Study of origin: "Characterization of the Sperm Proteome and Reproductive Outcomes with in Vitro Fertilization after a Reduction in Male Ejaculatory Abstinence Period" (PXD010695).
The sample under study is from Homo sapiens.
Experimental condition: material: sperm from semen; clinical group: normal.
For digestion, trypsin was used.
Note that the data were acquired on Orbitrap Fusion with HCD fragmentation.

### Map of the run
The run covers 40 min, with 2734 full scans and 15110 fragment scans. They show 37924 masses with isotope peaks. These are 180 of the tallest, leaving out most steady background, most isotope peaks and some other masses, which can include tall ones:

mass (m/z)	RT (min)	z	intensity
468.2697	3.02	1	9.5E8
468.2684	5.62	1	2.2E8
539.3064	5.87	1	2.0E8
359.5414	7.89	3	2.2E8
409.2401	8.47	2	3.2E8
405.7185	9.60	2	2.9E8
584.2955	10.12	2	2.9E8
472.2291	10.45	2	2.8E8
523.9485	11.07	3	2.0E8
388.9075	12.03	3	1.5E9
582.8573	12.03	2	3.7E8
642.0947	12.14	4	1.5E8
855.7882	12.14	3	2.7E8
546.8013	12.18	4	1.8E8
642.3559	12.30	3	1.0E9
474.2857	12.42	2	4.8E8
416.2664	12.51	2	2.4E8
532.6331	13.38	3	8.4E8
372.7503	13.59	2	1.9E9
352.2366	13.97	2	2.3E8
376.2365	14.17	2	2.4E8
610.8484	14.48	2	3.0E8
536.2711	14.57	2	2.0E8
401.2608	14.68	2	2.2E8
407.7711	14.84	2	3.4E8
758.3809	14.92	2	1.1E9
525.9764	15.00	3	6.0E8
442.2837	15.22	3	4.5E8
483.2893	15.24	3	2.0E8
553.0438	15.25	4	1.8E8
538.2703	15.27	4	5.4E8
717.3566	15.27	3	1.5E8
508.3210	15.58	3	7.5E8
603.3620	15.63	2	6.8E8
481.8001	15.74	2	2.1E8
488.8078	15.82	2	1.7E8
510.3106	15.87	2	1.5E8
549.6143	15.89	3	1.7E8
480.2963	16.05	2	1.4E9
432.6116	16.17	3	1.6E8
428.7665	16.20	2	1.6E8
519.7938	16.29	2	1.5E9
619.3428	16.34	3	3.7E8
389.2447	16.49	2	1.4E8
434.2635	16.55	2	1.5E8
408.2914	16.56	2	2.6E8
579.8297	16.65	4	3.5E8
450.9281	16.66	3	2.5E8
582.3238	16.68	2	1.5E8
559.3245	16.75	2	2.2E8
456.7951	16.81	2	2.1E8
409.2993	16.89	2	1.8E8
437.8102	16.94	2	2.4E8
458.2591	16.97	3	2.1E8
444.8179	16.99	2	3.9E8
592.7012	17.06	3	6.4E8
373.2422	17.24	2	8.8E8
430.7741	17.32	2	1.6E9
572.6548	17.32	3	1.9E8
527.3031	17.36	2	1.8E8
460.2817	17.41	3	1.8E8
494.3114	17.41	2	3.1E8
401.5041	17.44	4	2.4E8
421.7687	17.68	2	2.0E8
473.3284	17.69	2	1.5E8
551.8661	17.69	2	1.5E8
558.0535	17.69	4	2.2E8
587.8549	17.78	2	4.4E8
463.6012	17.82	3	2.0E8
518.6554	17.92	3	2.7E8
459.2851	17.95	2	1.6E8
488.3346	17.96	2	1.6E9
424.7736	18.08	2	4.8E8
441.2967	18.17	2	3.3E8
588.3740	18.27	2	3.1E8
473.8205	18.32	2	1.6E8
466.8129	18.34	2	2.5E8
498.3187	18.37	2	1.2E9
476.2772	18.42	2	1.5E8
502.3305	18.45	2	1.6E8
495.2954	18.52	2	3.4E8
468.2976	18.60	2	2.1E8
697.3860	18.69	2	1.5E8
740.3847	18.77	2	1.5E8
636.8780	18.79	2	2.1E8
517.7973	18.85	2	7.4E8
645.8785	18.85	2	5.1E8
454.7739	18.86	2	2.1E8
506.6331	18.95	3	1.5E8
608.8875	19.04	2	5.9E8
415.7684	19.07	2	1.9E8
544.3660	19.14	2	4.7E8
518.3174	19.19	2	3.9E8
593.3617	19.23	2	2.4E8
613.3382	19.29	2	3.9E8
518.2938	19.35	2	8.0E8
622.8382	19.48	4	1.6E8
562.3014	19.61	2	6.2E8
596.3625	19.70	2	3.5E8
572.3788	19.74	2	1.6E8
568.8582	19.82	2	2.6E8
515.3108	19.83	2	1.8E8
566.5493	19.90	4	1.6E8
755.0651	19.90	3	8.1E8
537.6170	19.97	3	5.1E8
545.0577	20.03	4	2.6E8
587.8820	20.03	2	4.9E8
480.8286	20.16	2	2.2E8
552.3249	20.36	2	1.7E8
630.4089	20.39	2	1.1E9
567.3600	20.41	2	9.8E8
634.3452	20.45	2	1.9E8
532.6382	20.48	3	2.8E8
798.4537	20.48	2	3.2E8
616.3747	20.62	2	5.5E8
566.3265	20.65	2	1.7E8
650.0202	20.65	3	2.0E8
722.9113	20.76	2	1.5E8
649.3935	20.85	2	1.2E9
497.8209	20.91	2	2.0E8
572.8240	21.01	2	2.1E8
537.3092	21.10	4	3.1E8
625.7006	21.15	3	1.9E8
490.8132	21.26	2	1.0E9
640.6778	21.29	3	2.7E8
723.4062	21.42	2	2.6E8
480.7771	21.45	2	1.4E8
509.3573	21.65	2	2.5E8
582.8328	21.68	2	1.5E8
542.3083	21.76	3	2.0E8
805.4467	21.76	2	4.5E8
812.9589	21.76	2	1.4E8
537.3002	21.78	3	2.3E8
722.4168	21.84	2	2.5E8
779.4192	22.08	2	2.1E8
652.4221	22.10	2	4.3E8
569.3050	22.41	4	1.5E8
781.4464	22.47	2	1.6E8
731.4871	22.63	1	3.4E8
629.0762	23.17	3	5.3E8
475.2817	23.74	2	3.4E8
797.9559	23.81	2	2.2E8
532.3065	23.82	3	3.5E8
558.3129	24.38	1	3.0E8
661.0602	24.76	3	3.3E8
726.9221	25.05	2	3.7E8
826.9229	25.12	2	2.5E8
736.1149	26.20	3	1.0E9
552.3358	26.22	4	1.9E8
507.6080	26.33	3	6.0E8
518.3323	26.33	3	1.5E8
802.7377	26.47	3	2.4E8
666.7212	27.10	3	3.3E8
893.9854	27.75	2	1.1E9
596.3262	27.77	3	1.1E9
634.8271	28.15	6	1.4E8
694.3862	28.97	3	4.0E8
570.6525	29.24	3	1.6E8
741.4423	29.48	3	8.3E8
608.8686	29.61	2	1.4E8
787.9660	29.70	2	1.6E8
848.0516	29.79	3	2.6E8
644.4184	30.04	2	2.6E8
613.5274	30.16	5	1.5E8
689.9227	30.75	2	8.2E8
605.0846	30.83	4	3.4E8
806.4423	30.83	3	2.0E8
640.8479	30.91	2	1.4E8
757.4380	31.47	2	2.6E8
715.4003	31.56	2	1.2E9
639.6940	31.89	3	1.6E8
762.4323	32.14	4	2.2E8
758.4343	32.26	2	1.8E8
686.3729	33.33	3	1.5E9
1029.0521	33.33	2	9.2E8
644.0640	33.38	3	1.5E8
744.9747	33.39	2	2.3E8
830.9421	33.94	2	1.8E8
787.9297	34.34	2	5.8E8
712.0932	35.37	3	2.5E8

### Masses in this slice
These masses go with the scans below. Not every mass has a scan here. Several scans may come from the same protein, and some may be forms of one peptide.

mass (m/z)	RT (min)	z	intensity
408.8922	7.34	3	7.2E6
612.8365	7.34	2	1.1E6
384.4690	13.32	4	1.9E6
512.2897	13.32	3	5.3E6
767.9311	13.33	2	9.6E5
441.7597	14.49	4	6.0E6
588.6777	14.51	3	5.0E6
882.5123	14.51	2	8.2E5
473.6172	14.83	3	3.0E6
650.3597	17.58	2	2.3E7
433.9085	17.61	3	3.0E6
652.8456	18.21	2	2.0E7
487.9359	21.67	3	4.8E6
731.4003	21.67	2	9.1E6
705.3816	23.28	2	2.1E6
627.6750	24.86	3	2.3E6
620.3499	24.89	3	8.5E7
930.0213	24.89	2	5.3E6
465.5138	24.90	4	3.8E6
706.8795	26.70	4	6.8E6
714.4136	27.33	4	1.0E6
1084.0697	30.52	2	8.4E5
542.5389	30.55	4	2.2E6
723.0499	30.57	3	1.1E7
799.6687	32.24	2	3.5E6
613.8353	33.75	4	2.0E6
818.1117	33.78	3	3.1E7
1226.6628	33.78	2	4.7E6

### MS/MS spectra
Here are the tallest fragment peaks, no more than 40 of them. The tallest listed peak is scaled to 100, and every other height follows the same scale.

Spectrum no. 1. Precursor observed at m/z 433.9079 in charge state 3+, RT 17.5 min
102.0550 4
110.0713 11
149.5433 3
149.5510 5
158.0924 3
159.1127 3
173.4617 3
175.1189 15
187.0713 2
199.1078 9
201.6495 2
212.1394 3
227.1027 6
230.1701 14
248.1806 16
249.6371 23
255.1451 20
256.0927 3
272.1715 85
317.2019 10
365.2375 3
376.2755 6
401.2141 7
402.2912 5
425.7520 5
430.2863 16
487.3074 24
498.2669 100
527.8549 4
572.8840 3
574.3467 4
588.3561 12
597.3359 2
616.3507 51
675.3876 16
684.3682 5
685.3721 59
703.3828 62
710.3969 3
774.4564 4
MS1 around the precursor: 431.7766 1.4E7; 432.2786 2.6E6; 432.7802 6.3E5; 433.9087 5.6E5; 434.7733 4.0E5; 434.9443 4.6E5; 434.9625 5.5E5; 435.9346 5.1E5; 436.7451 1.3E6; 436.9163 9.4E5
Assignments:
175.1189,y1
272.1715,y2
401.2141,y3
498.2669,y4
249.6371,y4(2+)
597.3359,y5
684.3682,y6
317.2019,b1
430.2863,b2
487.3074,b3
616.3507,b4
703.3828,b5
158.0924,y1-NH3
255.1451,y2-NH3
685.3721,b5-H2O
402.2912,a2
588.3561,a4
675.3876,a5
187.0713,int(GE)
199.1078,int(PE-CO)
227.1027,int(PE)
102.0550,Imm-E
230.1701,whole tag
Candidate sequences:
1. (+229.16)-SIGESVPEPR - 0.99
From: Mannose-1-phosphate guanylyltransferase catalytic subunit beta (GMPPB, Q9Y5P6)

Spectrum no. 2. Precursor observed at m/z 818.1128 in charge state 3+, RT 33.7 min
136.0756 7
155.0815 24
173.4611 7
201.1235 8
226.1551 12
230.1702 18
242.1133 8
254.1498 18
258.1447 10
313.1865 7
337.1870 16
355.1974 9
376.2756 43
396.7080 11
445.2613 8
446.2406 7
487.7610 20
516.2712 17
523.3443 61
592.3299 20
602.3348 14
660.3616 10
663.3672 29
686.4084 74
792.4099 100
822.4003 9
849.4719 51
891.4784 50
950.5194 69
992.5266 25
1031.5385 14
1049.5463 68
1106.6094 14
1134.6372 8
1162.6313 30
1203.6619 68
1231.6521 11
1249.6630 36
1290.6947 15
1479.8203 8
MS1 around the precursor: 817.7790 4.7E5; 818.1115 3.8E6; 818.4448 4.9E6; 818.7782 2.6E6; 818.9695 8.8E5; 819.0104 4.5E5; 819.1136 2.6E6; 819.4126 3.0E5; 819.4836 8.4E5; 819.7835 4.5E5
Assignments:
376.2756,y1
523.3443,y2
686.4084,y3
849.4719,y4
950.5194,y5
1106.6094,y7
1203.6619,y8
602.3348,y8(2+)
1290.6947,y9
445.2613,b2
592.3299,b3
663.3672,b4
792.4099,b5
891.4784,b6
992.5266,b7
1049.5463,b8
1162.6313,b9
1249.6630,b10
1031.5385,b8-H2O
1231.6521,b10-H2O
1134.6372,a9
155.0815,int(PG)
201.1235,int(VT)
242.1133,int(SPG)
254.1498,int(PGV)
258.1447,int(VTG)
355.1974,int(GLSP)
136.0756,Imm-Y
230.1702,whole tag
Candidate sequences:
1. (+229.16)-NTFAEVTGLSPGVTYYFK(+229.16) - 0.99
From: Fibronectin (FN1, P02751)

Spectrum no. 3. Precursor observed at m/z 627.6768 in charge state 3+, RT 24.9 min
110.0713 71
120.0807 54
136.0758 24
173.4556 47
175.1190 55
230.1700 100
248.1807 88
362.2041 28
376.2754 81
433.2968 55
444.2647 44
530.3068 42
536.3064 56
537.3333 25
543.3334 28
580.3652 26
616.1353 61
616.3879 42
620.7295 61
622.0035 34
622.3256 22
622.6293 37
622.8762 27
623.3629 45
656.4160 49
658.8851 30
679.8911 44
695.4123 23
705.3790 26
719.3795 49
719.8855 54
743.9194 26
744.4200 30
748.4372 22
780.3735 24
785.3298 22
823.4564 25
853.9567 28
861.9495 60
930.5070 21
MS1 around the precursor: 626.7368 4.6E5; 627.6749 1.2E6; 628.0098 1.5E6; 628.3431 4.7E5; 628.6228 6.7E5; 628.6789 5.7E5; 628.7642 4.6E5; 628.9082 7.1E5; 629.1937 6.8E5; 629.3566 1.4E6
Assignments:
175.1190,y1
719.3795,y13(2+)
444.2647,b2
543.3334,b3
656.4160,b4
853.9567,b14(2+)
785.3298,y7-NH3
622.0035,precursor-NH3(3+)
110.0713,Imm-H
230.1700,whole tag
719.8855,y13(2+) isotope
Candidate sequences:
1. (+229.16)-VDVIPVNLPGEHGQR plus a sodium ion in place of a proton (+21.982 Da), site not determined - 0.30
2. other - 0.70
From: Fibronectin (FN1, P02751), if the peptide is right

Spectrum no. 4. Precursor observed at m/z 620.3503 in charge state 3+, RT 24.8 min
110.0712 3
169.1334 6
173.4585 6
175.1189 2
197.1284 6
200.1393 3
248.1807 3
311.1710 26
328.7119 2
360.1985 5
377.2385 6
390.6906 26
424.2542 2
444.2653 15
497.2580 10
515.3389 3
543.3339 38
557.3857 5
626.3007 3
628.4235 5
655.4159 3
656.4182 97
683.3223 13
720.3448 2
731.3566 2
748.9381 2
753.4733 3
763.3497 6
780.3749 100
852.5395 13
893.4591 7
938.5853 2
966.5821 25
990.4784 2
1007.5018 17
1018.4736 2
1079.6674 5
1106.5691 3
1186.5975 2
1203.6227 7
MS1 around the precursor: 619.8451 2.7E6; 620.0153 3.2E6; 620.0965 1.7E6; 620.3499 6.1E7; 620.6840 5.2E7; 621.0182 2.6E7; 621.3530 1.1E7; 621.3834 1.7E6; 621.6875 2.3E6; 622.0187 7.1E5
Assignments:
175.1189,y1
360.1985,y3
497.2580,y4
626.3007,y5
683.3223,y6
780.3749,y7
390.6906,y7(2+)
893.4591,y8
1007.5018,y9
1106.5691,y10
1203.6227,y11
444.2653,b2
543.3339,b3
656.4182,b4
753.4733,b5
852.5395,b6
966.5821,b7
1079.6674,b8
763.3497,y7-NH3
990.4784,y9-NH3
1186.5975,y11-NH3
515.3389,a3
628.4235,a4
938.5853,a7
169.1334,int(PV-CO)
197.1284,int(PV)
311.1710,int(PVN)
424.2542,int(IPVN)
110.0712,Imm-H
Candidate sequences:
1. (+229.16)-VDVIPVNLPGEHGQR - 0.99
From: Fibronectin (FN1, P02751)

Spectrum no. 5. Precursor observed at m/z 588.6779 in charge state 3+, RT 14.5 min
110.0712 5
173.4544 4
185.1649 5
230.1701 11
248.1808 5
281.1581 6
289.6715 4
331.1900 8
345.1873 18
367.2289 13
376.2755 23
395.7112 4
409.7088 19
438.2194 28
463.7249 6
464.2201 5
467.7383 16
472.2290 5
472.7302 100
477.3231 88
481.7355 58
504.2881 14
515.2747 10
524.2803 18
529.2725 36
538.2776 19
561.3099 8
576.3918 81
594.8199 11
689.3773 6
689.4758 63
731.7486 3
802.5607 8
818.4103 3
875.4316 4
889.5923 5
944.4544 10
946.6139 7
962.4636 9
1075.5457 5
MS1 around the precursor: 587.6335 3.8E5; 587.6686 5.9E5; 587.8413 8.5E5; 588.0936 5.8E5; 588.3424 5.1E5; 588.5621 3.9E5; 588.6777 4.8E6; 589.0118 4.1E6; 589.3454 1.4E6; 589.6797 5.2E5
Assignments:
376.2755,y1
477.3231,y2
576.3918,y3
689.4758,y4
802.5607,y5
889.5923,y6
946.6139,y7
367.2289,b1
504.2881,b2
561.3099,b3
281.1581,b3(2+)
345.1873,b4(2+)
818.4103,b5
409.7088,b5(2+)
875.4316,b6
438.2194,b6(2+)
962.4636,b7
481.7355,b7(2+)
1075.5457,b8
538.2776,b8(2+)
594.8199,b9(2+)
944.4544,b7-H2O
472.7302,b7-H2O(2+)
529.2725,b8-H2O(2+)
110.0712,Imm-H
230.1701,whole tag
Candidate sequences:
1. (+229.16)-HHGQEGSILVTK(+229.16) - 0.99
From: Mannose-1-phosphate guanylyltransferase catalytic subunit beta (GMPPB, Q9Y5P6)

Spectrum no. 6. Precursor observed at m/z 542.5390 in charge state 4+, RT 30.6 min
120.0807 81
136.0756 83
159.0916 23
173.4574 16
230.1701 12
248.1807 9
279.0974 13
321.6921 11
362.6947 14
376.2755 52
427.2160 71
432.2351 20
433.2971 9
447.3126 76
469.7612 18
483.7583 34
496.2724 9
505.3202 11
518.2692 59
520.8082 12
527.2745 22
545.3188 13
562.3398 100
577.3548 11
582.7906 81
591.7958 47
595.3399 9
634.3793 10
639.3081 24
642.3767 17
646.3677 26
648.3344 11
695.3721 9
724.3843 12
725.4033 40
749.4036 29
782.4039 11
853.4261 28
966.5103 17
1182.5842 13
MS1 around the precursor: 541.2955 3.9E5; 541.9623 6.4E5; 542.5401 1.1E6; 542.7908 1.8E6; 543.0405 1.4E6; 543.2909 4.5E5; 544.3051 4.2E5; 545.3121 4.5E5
Assignments:
376.2755,y1
447.3126,y2
562.3398,y3
725.4033,y4
496.2724,b2
595.3399,b3
724.3843,b4
362.6947,b4(2+)
853.4261,b5
427.2160,b5(2+)
966.5103,b6
483.7583,b6(2+)
527.2745,b7(2+)
1182.5842,b8
591.7958,b8(2+)
648.3344,b9(2+)
545.3188,y3-NH3
518.2692,b7-H2O(2+)
582.7906,b8-H2O(2+)
279.0974,int(YD)
120.0807,Imm-F
136.0756,Imm-Y
230.1701,whole tag
Candidate sequences:
1. (+229.16)-EHVEEISELFYDAK(+229.16) - 0.99
From: RuvB-like 1 (RUVBL1, Q9Y265)

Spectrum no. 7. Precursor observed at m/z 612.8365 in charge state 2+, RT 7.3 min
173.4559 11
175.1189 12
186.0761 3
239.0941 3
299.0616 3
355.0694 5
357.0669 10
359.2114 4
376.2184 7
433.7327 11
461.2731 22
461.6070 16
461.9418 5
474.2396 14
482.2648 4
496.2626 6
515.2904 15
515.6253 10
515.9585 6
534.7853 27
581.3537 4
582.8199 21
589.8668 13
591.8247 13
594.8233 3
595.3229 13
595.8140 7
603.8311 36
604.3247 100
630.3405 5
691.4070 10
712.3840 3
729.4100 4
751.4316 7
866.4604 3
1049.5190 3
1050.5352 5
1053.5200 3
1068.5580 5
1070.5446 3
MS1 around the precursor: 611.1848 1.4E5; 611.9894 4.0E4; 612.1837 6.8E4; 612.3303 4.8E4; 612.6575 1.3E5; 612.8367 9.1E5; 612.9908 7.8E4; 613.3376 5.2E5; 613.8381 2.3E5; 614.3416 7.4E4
Assignments:
175.1189,y1
496.2626,y4
751.4316,y6
376.2184,y6(2+)
866.4604,y7
433.7327,y7(2+)
359.2114,b1
474.2396,b2
630.3405,b3
729.4100,b4
482.2648,b6(2+)
712.3840,b4-NH3
603.8311,precursor-H2O(2+)
604.3247,precursor-NH3(2+)
Candidate sequences:
1. (+229.16)-EDRVPHSR - 0.99
From: Fibronectin (FN1, P02751)

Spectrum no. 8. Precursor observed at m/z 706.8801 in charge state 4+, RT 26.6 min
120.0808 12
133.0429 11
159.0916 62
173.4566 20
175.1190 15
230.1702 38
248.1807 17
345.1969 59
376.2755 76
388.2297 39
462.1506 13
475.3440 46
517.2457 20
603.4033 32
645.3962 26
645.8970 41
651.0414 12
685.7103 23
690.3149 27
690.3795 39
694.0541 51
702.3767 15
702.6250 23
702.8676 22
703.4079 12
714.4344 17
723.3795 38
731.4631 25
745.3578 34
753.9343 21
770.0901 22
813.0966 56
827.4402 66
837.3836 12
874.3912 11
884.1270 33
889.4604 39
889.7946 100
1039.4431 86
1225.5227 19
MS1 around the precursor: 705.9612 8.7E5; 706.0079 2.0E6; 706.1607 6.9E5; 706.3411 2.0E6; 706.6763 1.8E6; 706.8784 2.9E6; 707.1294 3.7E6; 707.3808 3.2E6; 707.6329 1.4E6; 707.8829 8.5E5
Assignments:
175.1190,y1
388.2297,y3
690.3795,y10(2+)
651.0414,y13(3+)
694.0541,y14(3+)
770.0901,y16(3+)
827.4402,y18(3+)
345.1969,b1
517.2457,b3
745.3578,b5
874.3912,b6
723.3795,b9(2+)
813.0966,b16(3+)
884.1270,b18(3+)
702.3767,precursor-H2O(4+)
702.6250,precursor-NH3(4+)
230.1702,whole tag
Candidate sequences:
1. (+229.16)-N(+0.98)GDLDEVK(+229.16)DYVAK(+229.16)GEDVNR - 0.80
2. other - 0.20
From: Myotrophin (MTPN, P58546), if the peptide is right

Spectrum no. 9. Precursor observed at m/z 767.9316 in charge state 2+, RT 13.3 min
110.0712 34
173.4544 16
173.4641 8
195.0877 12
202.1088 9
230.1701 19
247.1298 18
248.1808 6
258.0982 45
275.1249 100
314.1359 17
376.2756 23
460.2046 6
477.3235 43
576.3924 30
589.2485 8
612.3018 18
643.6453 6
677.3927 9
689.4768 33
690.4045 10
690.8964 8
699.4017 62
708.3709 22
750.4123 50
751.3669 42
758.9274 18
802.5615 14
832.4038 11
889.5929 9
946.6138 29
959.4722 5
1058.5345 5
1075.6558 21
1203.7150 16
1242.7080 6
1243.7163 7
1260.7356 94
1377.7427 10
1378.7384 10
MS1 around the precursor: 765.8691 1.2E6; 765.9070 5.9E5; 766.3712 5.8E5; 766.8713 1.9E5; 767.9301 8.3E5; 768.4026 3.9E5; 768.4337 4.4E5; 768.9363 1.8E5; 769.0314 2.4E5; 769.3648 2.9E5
Compared with scan 5, this peptide measures about 229.16 Da lighter. Shared peaks include that scan's y1, y2, y3, y4, y5, y6 and y7. Shifted by that mass: scan 5's b2 to 275.1249, b5 to 589.2485.
Assignments:
376.2756,y1
477.3235,y2
576.3924,y3
689.4768,y4
802.5615,y5
889.5929,y6
946.6138,y7
1075.6558,y8
1203.7150,y9
1260.7356,y10
699.4017,y11(2+)
275.1249,b2
460.2046,b4
589.2485,b5
959.4722,b9
1058.5345,b10
1243.7163,y10-NH3
314.1359,b3-H2O
247.1298,a2
758.9274,precursor-H2O(2+)
195.0877,int(HG)
110.0712,Imm-H
230.1701,whole tag
Candidate sequences:
1. HHGQEGSILVTK(+229.16) - 0.99
From: Mannose-1-phosphate guanylyltransferase catalytic subunit beta (GMPPB, Q9Y5P6)

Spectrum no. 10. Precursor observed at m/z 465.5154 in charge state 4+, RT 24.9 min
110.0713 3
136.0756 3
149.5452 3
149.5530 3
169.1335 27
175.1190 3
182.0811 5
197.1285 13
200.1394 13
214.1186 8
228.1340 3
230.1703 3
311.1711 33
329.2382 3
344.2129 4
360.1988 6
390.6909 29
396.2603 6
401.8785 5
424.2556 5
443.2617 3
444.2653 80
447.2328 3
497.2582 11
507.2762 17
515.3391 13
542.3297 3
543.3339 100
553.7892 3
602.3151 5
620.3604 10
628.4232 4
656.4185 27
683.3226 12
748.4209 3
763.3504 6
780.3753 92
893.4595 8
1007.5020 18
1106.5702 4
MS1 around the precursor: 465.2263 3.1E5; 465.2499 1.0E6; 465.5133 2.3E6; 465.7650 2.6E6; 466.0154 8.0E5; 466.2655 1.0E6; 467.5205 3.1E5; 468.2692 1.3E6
Same neutral mass as scan 4, in a different charge state and at about the same time. The peaks in common include that scan's y3, y4, y6, y7, y7(2+), y8, y9 and y10.
Assignments:
175.1190,y1
360.1988,y3
497.2582,y4
683.3226,y6
780.3753,y7
390.6909,y7(2+)
893.4595,y8
447.2328,y8(2+)
1007.5020,y9
1106.5702,y10
553.7892,y10(2+)
602.3151,y11(2+)
401.8785,y11(3+)
329.2382,b1
444.2653,b2
543.3339,b3
656.4185,b4
763.3504,y7-NH3
515.3391,a3
628.4232,a4
169.1335,int(PV-CO)
197.1285,int(PV)
200.1394,int(NL-CO)
214.1186,int(VN)
228.1340,int(NL)
311.1711,int(PVN)
424.2556,int(IPVN)
110.0713,Imm-H
230.1703,whole tag
Candidate sequences:
1. (+229.16)-VDVIPVNLPGEHGQR - 0.99
From: Fibronectin (FN1, P02751)

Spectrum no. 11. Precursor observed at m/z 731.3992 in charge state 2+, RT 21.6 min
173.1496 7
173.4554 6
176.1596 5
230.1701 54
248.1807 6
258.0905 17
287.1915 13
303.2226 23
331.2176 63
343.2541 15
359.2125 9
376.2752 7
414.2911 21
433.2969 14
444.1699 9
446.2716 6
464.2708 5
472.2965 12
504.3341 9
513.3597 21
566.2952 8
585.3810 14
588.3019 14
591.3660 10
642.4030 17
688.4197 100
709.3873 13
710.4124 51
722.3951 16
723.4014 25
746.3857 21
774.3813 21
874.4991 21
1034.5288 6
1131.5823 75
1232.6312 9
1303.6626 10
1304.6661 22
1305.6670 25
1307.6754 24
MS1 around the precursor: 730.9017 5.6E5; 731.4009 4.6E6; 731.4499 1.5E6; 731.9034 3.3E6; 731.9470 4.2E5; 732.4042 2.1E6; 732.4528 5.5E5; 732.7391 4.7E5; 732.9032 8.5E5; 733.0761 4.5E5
Assignments:
376.2752,y1
433.2969,y2
504.3341,y3
591.3660,y4
688.4197,y5
874.4991,y6
1034.5288,y7
1131.5823,y8
566.2952,y8(2+)
331.2176,b1
588.3019,b3
774.3813,b4
303.2226,a1
746.3857,a4
722.3951,precursor-H2O(2+)
258.0905,int(PC(+57.02))
444.1699,int(PC(+57.02)W)
230.1701,whole tag
Candidate sequences:
1. (+229.16)-TPC(+57.02)WPSAGK(+229.16) - 0.99
From: EF-hand domain-containing family member B (EFHB, Q8N7U6)

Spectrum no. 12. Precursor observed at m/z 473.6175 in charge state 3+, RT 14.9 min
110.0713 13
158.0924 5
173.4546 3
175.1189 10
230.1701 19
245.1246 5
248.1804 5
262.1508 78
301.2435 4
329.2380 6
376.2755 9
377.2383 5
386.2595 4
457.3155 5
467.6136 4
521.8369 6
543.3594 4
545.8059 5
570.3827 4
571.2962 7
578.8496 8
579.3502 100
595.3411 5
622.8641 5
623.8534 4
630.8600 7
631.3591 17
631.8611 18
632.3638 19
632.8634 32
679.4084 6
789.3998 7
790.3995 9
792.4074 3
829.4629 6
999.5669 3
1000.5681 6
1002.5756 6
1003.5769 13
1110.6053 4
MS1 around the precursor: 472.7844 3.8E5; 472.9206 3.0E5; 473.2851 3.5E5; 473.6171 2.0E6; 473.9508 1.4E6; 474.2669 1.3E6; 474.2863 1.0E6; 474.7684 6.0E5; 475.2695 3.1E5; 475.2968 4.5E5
Assignments:
175.1189,y1
262.1508,y2
545.8059,y8(2+)
329.2380,b1
386.2595,b2
457.3155,b5(2+)
521.8369,b6(2+)
579.3502,b7(2+)
622.8641,b8(2+)
158.0924,y1-NH3
245.1246,y2-NH3
301.2435,a1
467.6136,precursor-H2O(3+)
230.1701,whole tag
Candidate sequences:
1. (+229.16)-VGLGK(+229.16)EDSR - 0.99
From: EF-hand domain-containing family member B (EFHB, Q8N7U6)

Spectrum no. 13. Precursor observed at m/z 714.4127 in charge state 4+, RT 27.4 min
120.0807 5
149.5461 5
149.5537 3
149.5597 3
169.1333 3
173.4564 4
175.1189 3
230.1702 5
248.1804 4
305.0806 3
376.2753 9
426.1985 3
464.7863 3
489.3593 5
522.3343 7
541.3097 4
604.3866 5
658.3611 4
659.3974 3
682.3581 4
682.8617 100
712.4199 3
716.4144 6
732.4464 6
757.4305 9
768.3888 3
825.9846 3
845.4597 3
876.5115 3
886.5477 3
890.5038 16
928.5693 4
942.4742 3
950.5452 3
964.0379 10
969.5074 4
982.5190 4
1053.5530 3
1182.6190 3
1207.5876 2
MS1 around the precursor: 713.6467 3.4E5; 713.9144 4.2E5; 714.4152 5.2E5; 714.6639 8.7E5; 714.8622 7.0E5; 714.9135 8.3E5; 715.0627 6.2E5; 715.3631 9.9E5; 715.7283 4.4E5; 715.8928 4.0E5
Assignments:
376.2753,y1
489.3593,y2
604.3866,y3
732.4464,y4
928.5693,y6
464.7863,y6(2+)
522.3343,b5(2+)
712.4199,b9(2+)
825.9846,b12(2+)
890.5038,b13(2+)
964.0379,b14(2+)
120.0807,Imm-F
230.1702,whole tag
Candidate sequences:
1. (+229.16)-QQSIK(+229.16)PGPELGGEFPVQDLK(+229.16) - 0.90
From: MAP kinase-activating death domain protein (MADD, Q8WXG6)

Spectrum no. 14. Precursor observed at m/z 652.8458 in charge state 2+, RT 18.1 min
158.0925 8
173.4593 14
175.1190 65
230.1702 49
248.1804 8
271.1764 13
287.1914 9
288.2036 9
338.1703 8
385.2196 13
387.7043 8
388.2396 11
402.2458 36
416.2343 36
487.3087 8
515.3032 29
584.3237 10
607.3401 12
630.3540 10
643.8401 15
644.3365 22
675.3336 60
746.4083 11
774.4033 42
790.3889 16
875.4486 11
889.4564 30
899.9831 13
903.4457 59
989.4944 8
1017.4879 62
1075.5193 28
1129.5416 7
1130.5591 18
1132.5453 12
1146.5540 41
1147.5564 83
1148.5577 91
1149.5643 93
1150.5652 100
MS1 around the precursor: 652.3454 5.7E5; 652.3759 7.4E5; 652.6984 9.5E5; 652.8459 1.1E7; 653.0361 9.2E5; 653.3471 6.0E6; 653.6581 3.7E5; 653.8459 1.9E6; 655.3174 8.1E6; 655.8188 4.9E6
Assignments:
175.1190,y1
288.2036,y2
402.2458,y3
630.3540,y5
790.3889,y6
889.4564,y7
287.1914,b1
416.2343,b2
515.3032,b3
675.3336,b4
774.4033,b5
903.4457,b6
1017.4879,b7
158.0925,y1-NH3
271.1764,y2-NH3
385.2196,y3-NH3
388.2396,a2
487.3087,a3
746.4083,a5
875.4486,a6
989.4944,a7
643.8401,precursor-H2O(2+)
644.3365,precursor-NH3(2+)
230.1702,whole tag
Candidate sequences:
1. (+229.16)-GEVC(+57.02)VENIR - 0.99
From: EF-hand domain-containing family member B (EFHB, Q8N7U6)

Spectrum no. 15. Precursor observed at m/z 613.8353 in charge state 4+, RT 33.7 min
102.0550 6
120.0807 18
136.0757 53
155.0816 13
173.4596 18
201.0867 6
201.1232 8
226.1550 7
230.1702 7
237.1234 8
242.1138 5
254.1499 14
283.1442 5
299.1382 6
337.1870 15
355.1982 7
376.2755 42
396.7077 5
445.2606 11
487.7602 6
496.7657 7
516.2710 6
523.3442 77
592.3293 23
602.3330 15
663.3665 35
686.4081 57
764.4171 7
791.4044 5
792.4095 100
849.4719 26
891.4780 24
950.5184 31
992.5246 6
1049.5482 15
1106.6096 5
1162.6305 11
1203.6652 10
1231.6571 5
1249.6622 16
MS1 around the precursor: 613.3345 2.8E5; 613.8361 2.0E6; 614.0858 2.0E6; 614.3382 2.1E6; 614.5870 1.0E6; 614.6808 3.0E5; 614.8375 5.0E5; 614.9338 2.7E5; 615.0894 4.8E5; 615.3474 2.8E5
The same neutral mass as scan 2, in a different charge state and at about the same time. The peaks in common include that scan's y1, y2, y3, y4, y5, y7, y8 and y8(2+).
Assignments:
376.2755,y1
523.3442,y2
686.4081,y3
849.4719,y4
950.5184,y5
1106.6096,y7
1203.6652,y8
602.3330,y8(2+)
445.2606,b2
592.3293,b3
663.3665,b4
792.4095,b5
891.4780,b6
992.5246,b7
1049.5482,b8
1162.6305,b9
1249.6622,b10
1231.6571,b10-H2O
764.4171,a5
155.0816,int(PG)
201.0867,int(AE)
201.1232,int(VT)
242.1138,int(SPG)
254.1499,int(PGV)
355.1982,int(GLSP)
102.0550,Imm-E
120.0807,Imm-F
136.0757,Imm-Y
230.1702,whole tag
Candidate sequences:
1. (+229.16)-NTFAEVTGLSPGVTYYFK(+229.16) - 0.99
From: Fibronectin (FN1, P02751)

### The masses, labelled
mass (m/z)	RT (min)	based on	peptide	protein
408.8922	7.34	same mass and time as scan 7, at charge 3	(+229.16)-EDRVPHSR	FN1
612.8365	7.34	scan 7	(+229.16)-EDRVPHSR	FN1
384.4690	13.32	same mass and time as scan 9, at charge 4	HHGQEGSILVTK(+229.16)	GMPPB
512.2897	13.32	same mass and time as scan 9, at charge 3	HHGQEGSILVTK(+229.16)	GMPPB
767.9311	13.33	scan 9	HHGQEGSILVTK(+229.16)	GMPPB
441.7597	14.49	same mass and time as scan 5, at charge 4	(+229.16)-HHGQEGSILVTK(+229.16)	GMPPB
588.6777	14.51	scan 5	(+229.16)-HHGQEGSILVTK(+229.16)	GMPPB
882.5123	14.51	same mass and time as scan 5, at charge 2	(+229.16)-HHGQEGSILVTK(+229.16)	GMPPB
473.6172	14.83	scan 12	(+229.16)-VGLGK(+229.16)EDSR	EFHB
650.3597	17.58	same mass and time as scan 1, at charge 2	(+229.16)-SIGESVPEPR	GMPPB
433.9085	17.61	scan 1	(+229.16)-SIGESVPEPR	GMPPB
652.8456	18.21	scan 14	(+229.16)-GEVC(+57.02)VENIR	EFHB
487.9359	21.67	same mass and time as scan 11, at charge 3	(+229.16)-TPC(+57.02)WPSAGK(+229.16)	EFHB
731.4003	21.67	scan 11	(+229.16)-TPC(+57.02)WPSAGK(+229.16)	EFHB
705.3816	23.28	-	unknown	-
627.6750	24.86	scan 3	(+229.16)-VDVIPVNLPGEHGQR and a sodium ion in place of a proton (+21.982 Da), position not fixed by the fragments (only a guess)	FN1, if the peptide is right
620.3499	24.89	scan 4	(+229.16)-VDVIPVNLPGEHGQR	FN1
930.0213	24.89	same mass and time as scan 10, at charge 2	(+229.16)-VDVIPVNLPGEHGQR	FN1
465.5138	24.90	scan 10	(+229.16)-VDVIPVNLPGEHGQR	FN1
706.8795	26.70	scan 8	(+229.16)-N(+0.98)GDLDEVK(+229.16)DYVAK(+229.16)GEDVNR (uncertain)	MTPN, if the peptide is right
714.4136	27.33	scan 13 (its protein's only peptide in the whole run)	(+229.16)-QQSIK(+229.16)PGPELGGEFPVQDLK(+229.16)	MADD (rests on one peptide)
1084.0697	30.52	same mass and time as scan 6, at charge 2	(+229.16)-EHVEEISELFYDAK(+229.16)	RUVBL1
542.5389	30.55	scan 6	(+229.16)-EHVEEISELFYDAK(+229.16)	RUVBL1
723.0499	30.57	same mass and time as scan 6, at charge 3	(+229.16)-EHVEEISELFYDAK(+229.16)	RUVBL1
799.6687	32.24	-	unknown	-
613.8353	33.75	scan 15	(+229.16)-NTFAEVTGLSPGVTYYFK(+229.16)	FN1
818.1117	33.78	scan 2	(+229.16)-NTFAEVTGLSPGVTYYFK(+229.16)	FN1
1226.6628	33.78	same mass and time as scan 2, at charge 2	(+229.16)-NTFAEVTGLSPGVTYYFK(+229.16)	FN1

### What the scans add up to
- Scans 1, 5 and 9: 2 peptides of Mannose-1-phosphate guanylyltransferase catalytic subunit beta (GMPPB, Q9Y5P6). These scans cover residues 126-137 and 348-357 of its 360 residues.
- Scans 2, 4, 7, 10 and 15: 3 peptides of Fibronectin (FN1, P02751). These scans cover residues 939-953, 959-976 and 1494-1501 of its 2477 residues. Scan 3 may belong here too.
- Scans 11, 12 and 14: 3 peptides of EF-hand domain-containing family member B (EFHB, Q8N7U6). These scans cover residues 34-42, 258-266 and 807-815 of its 833 residues.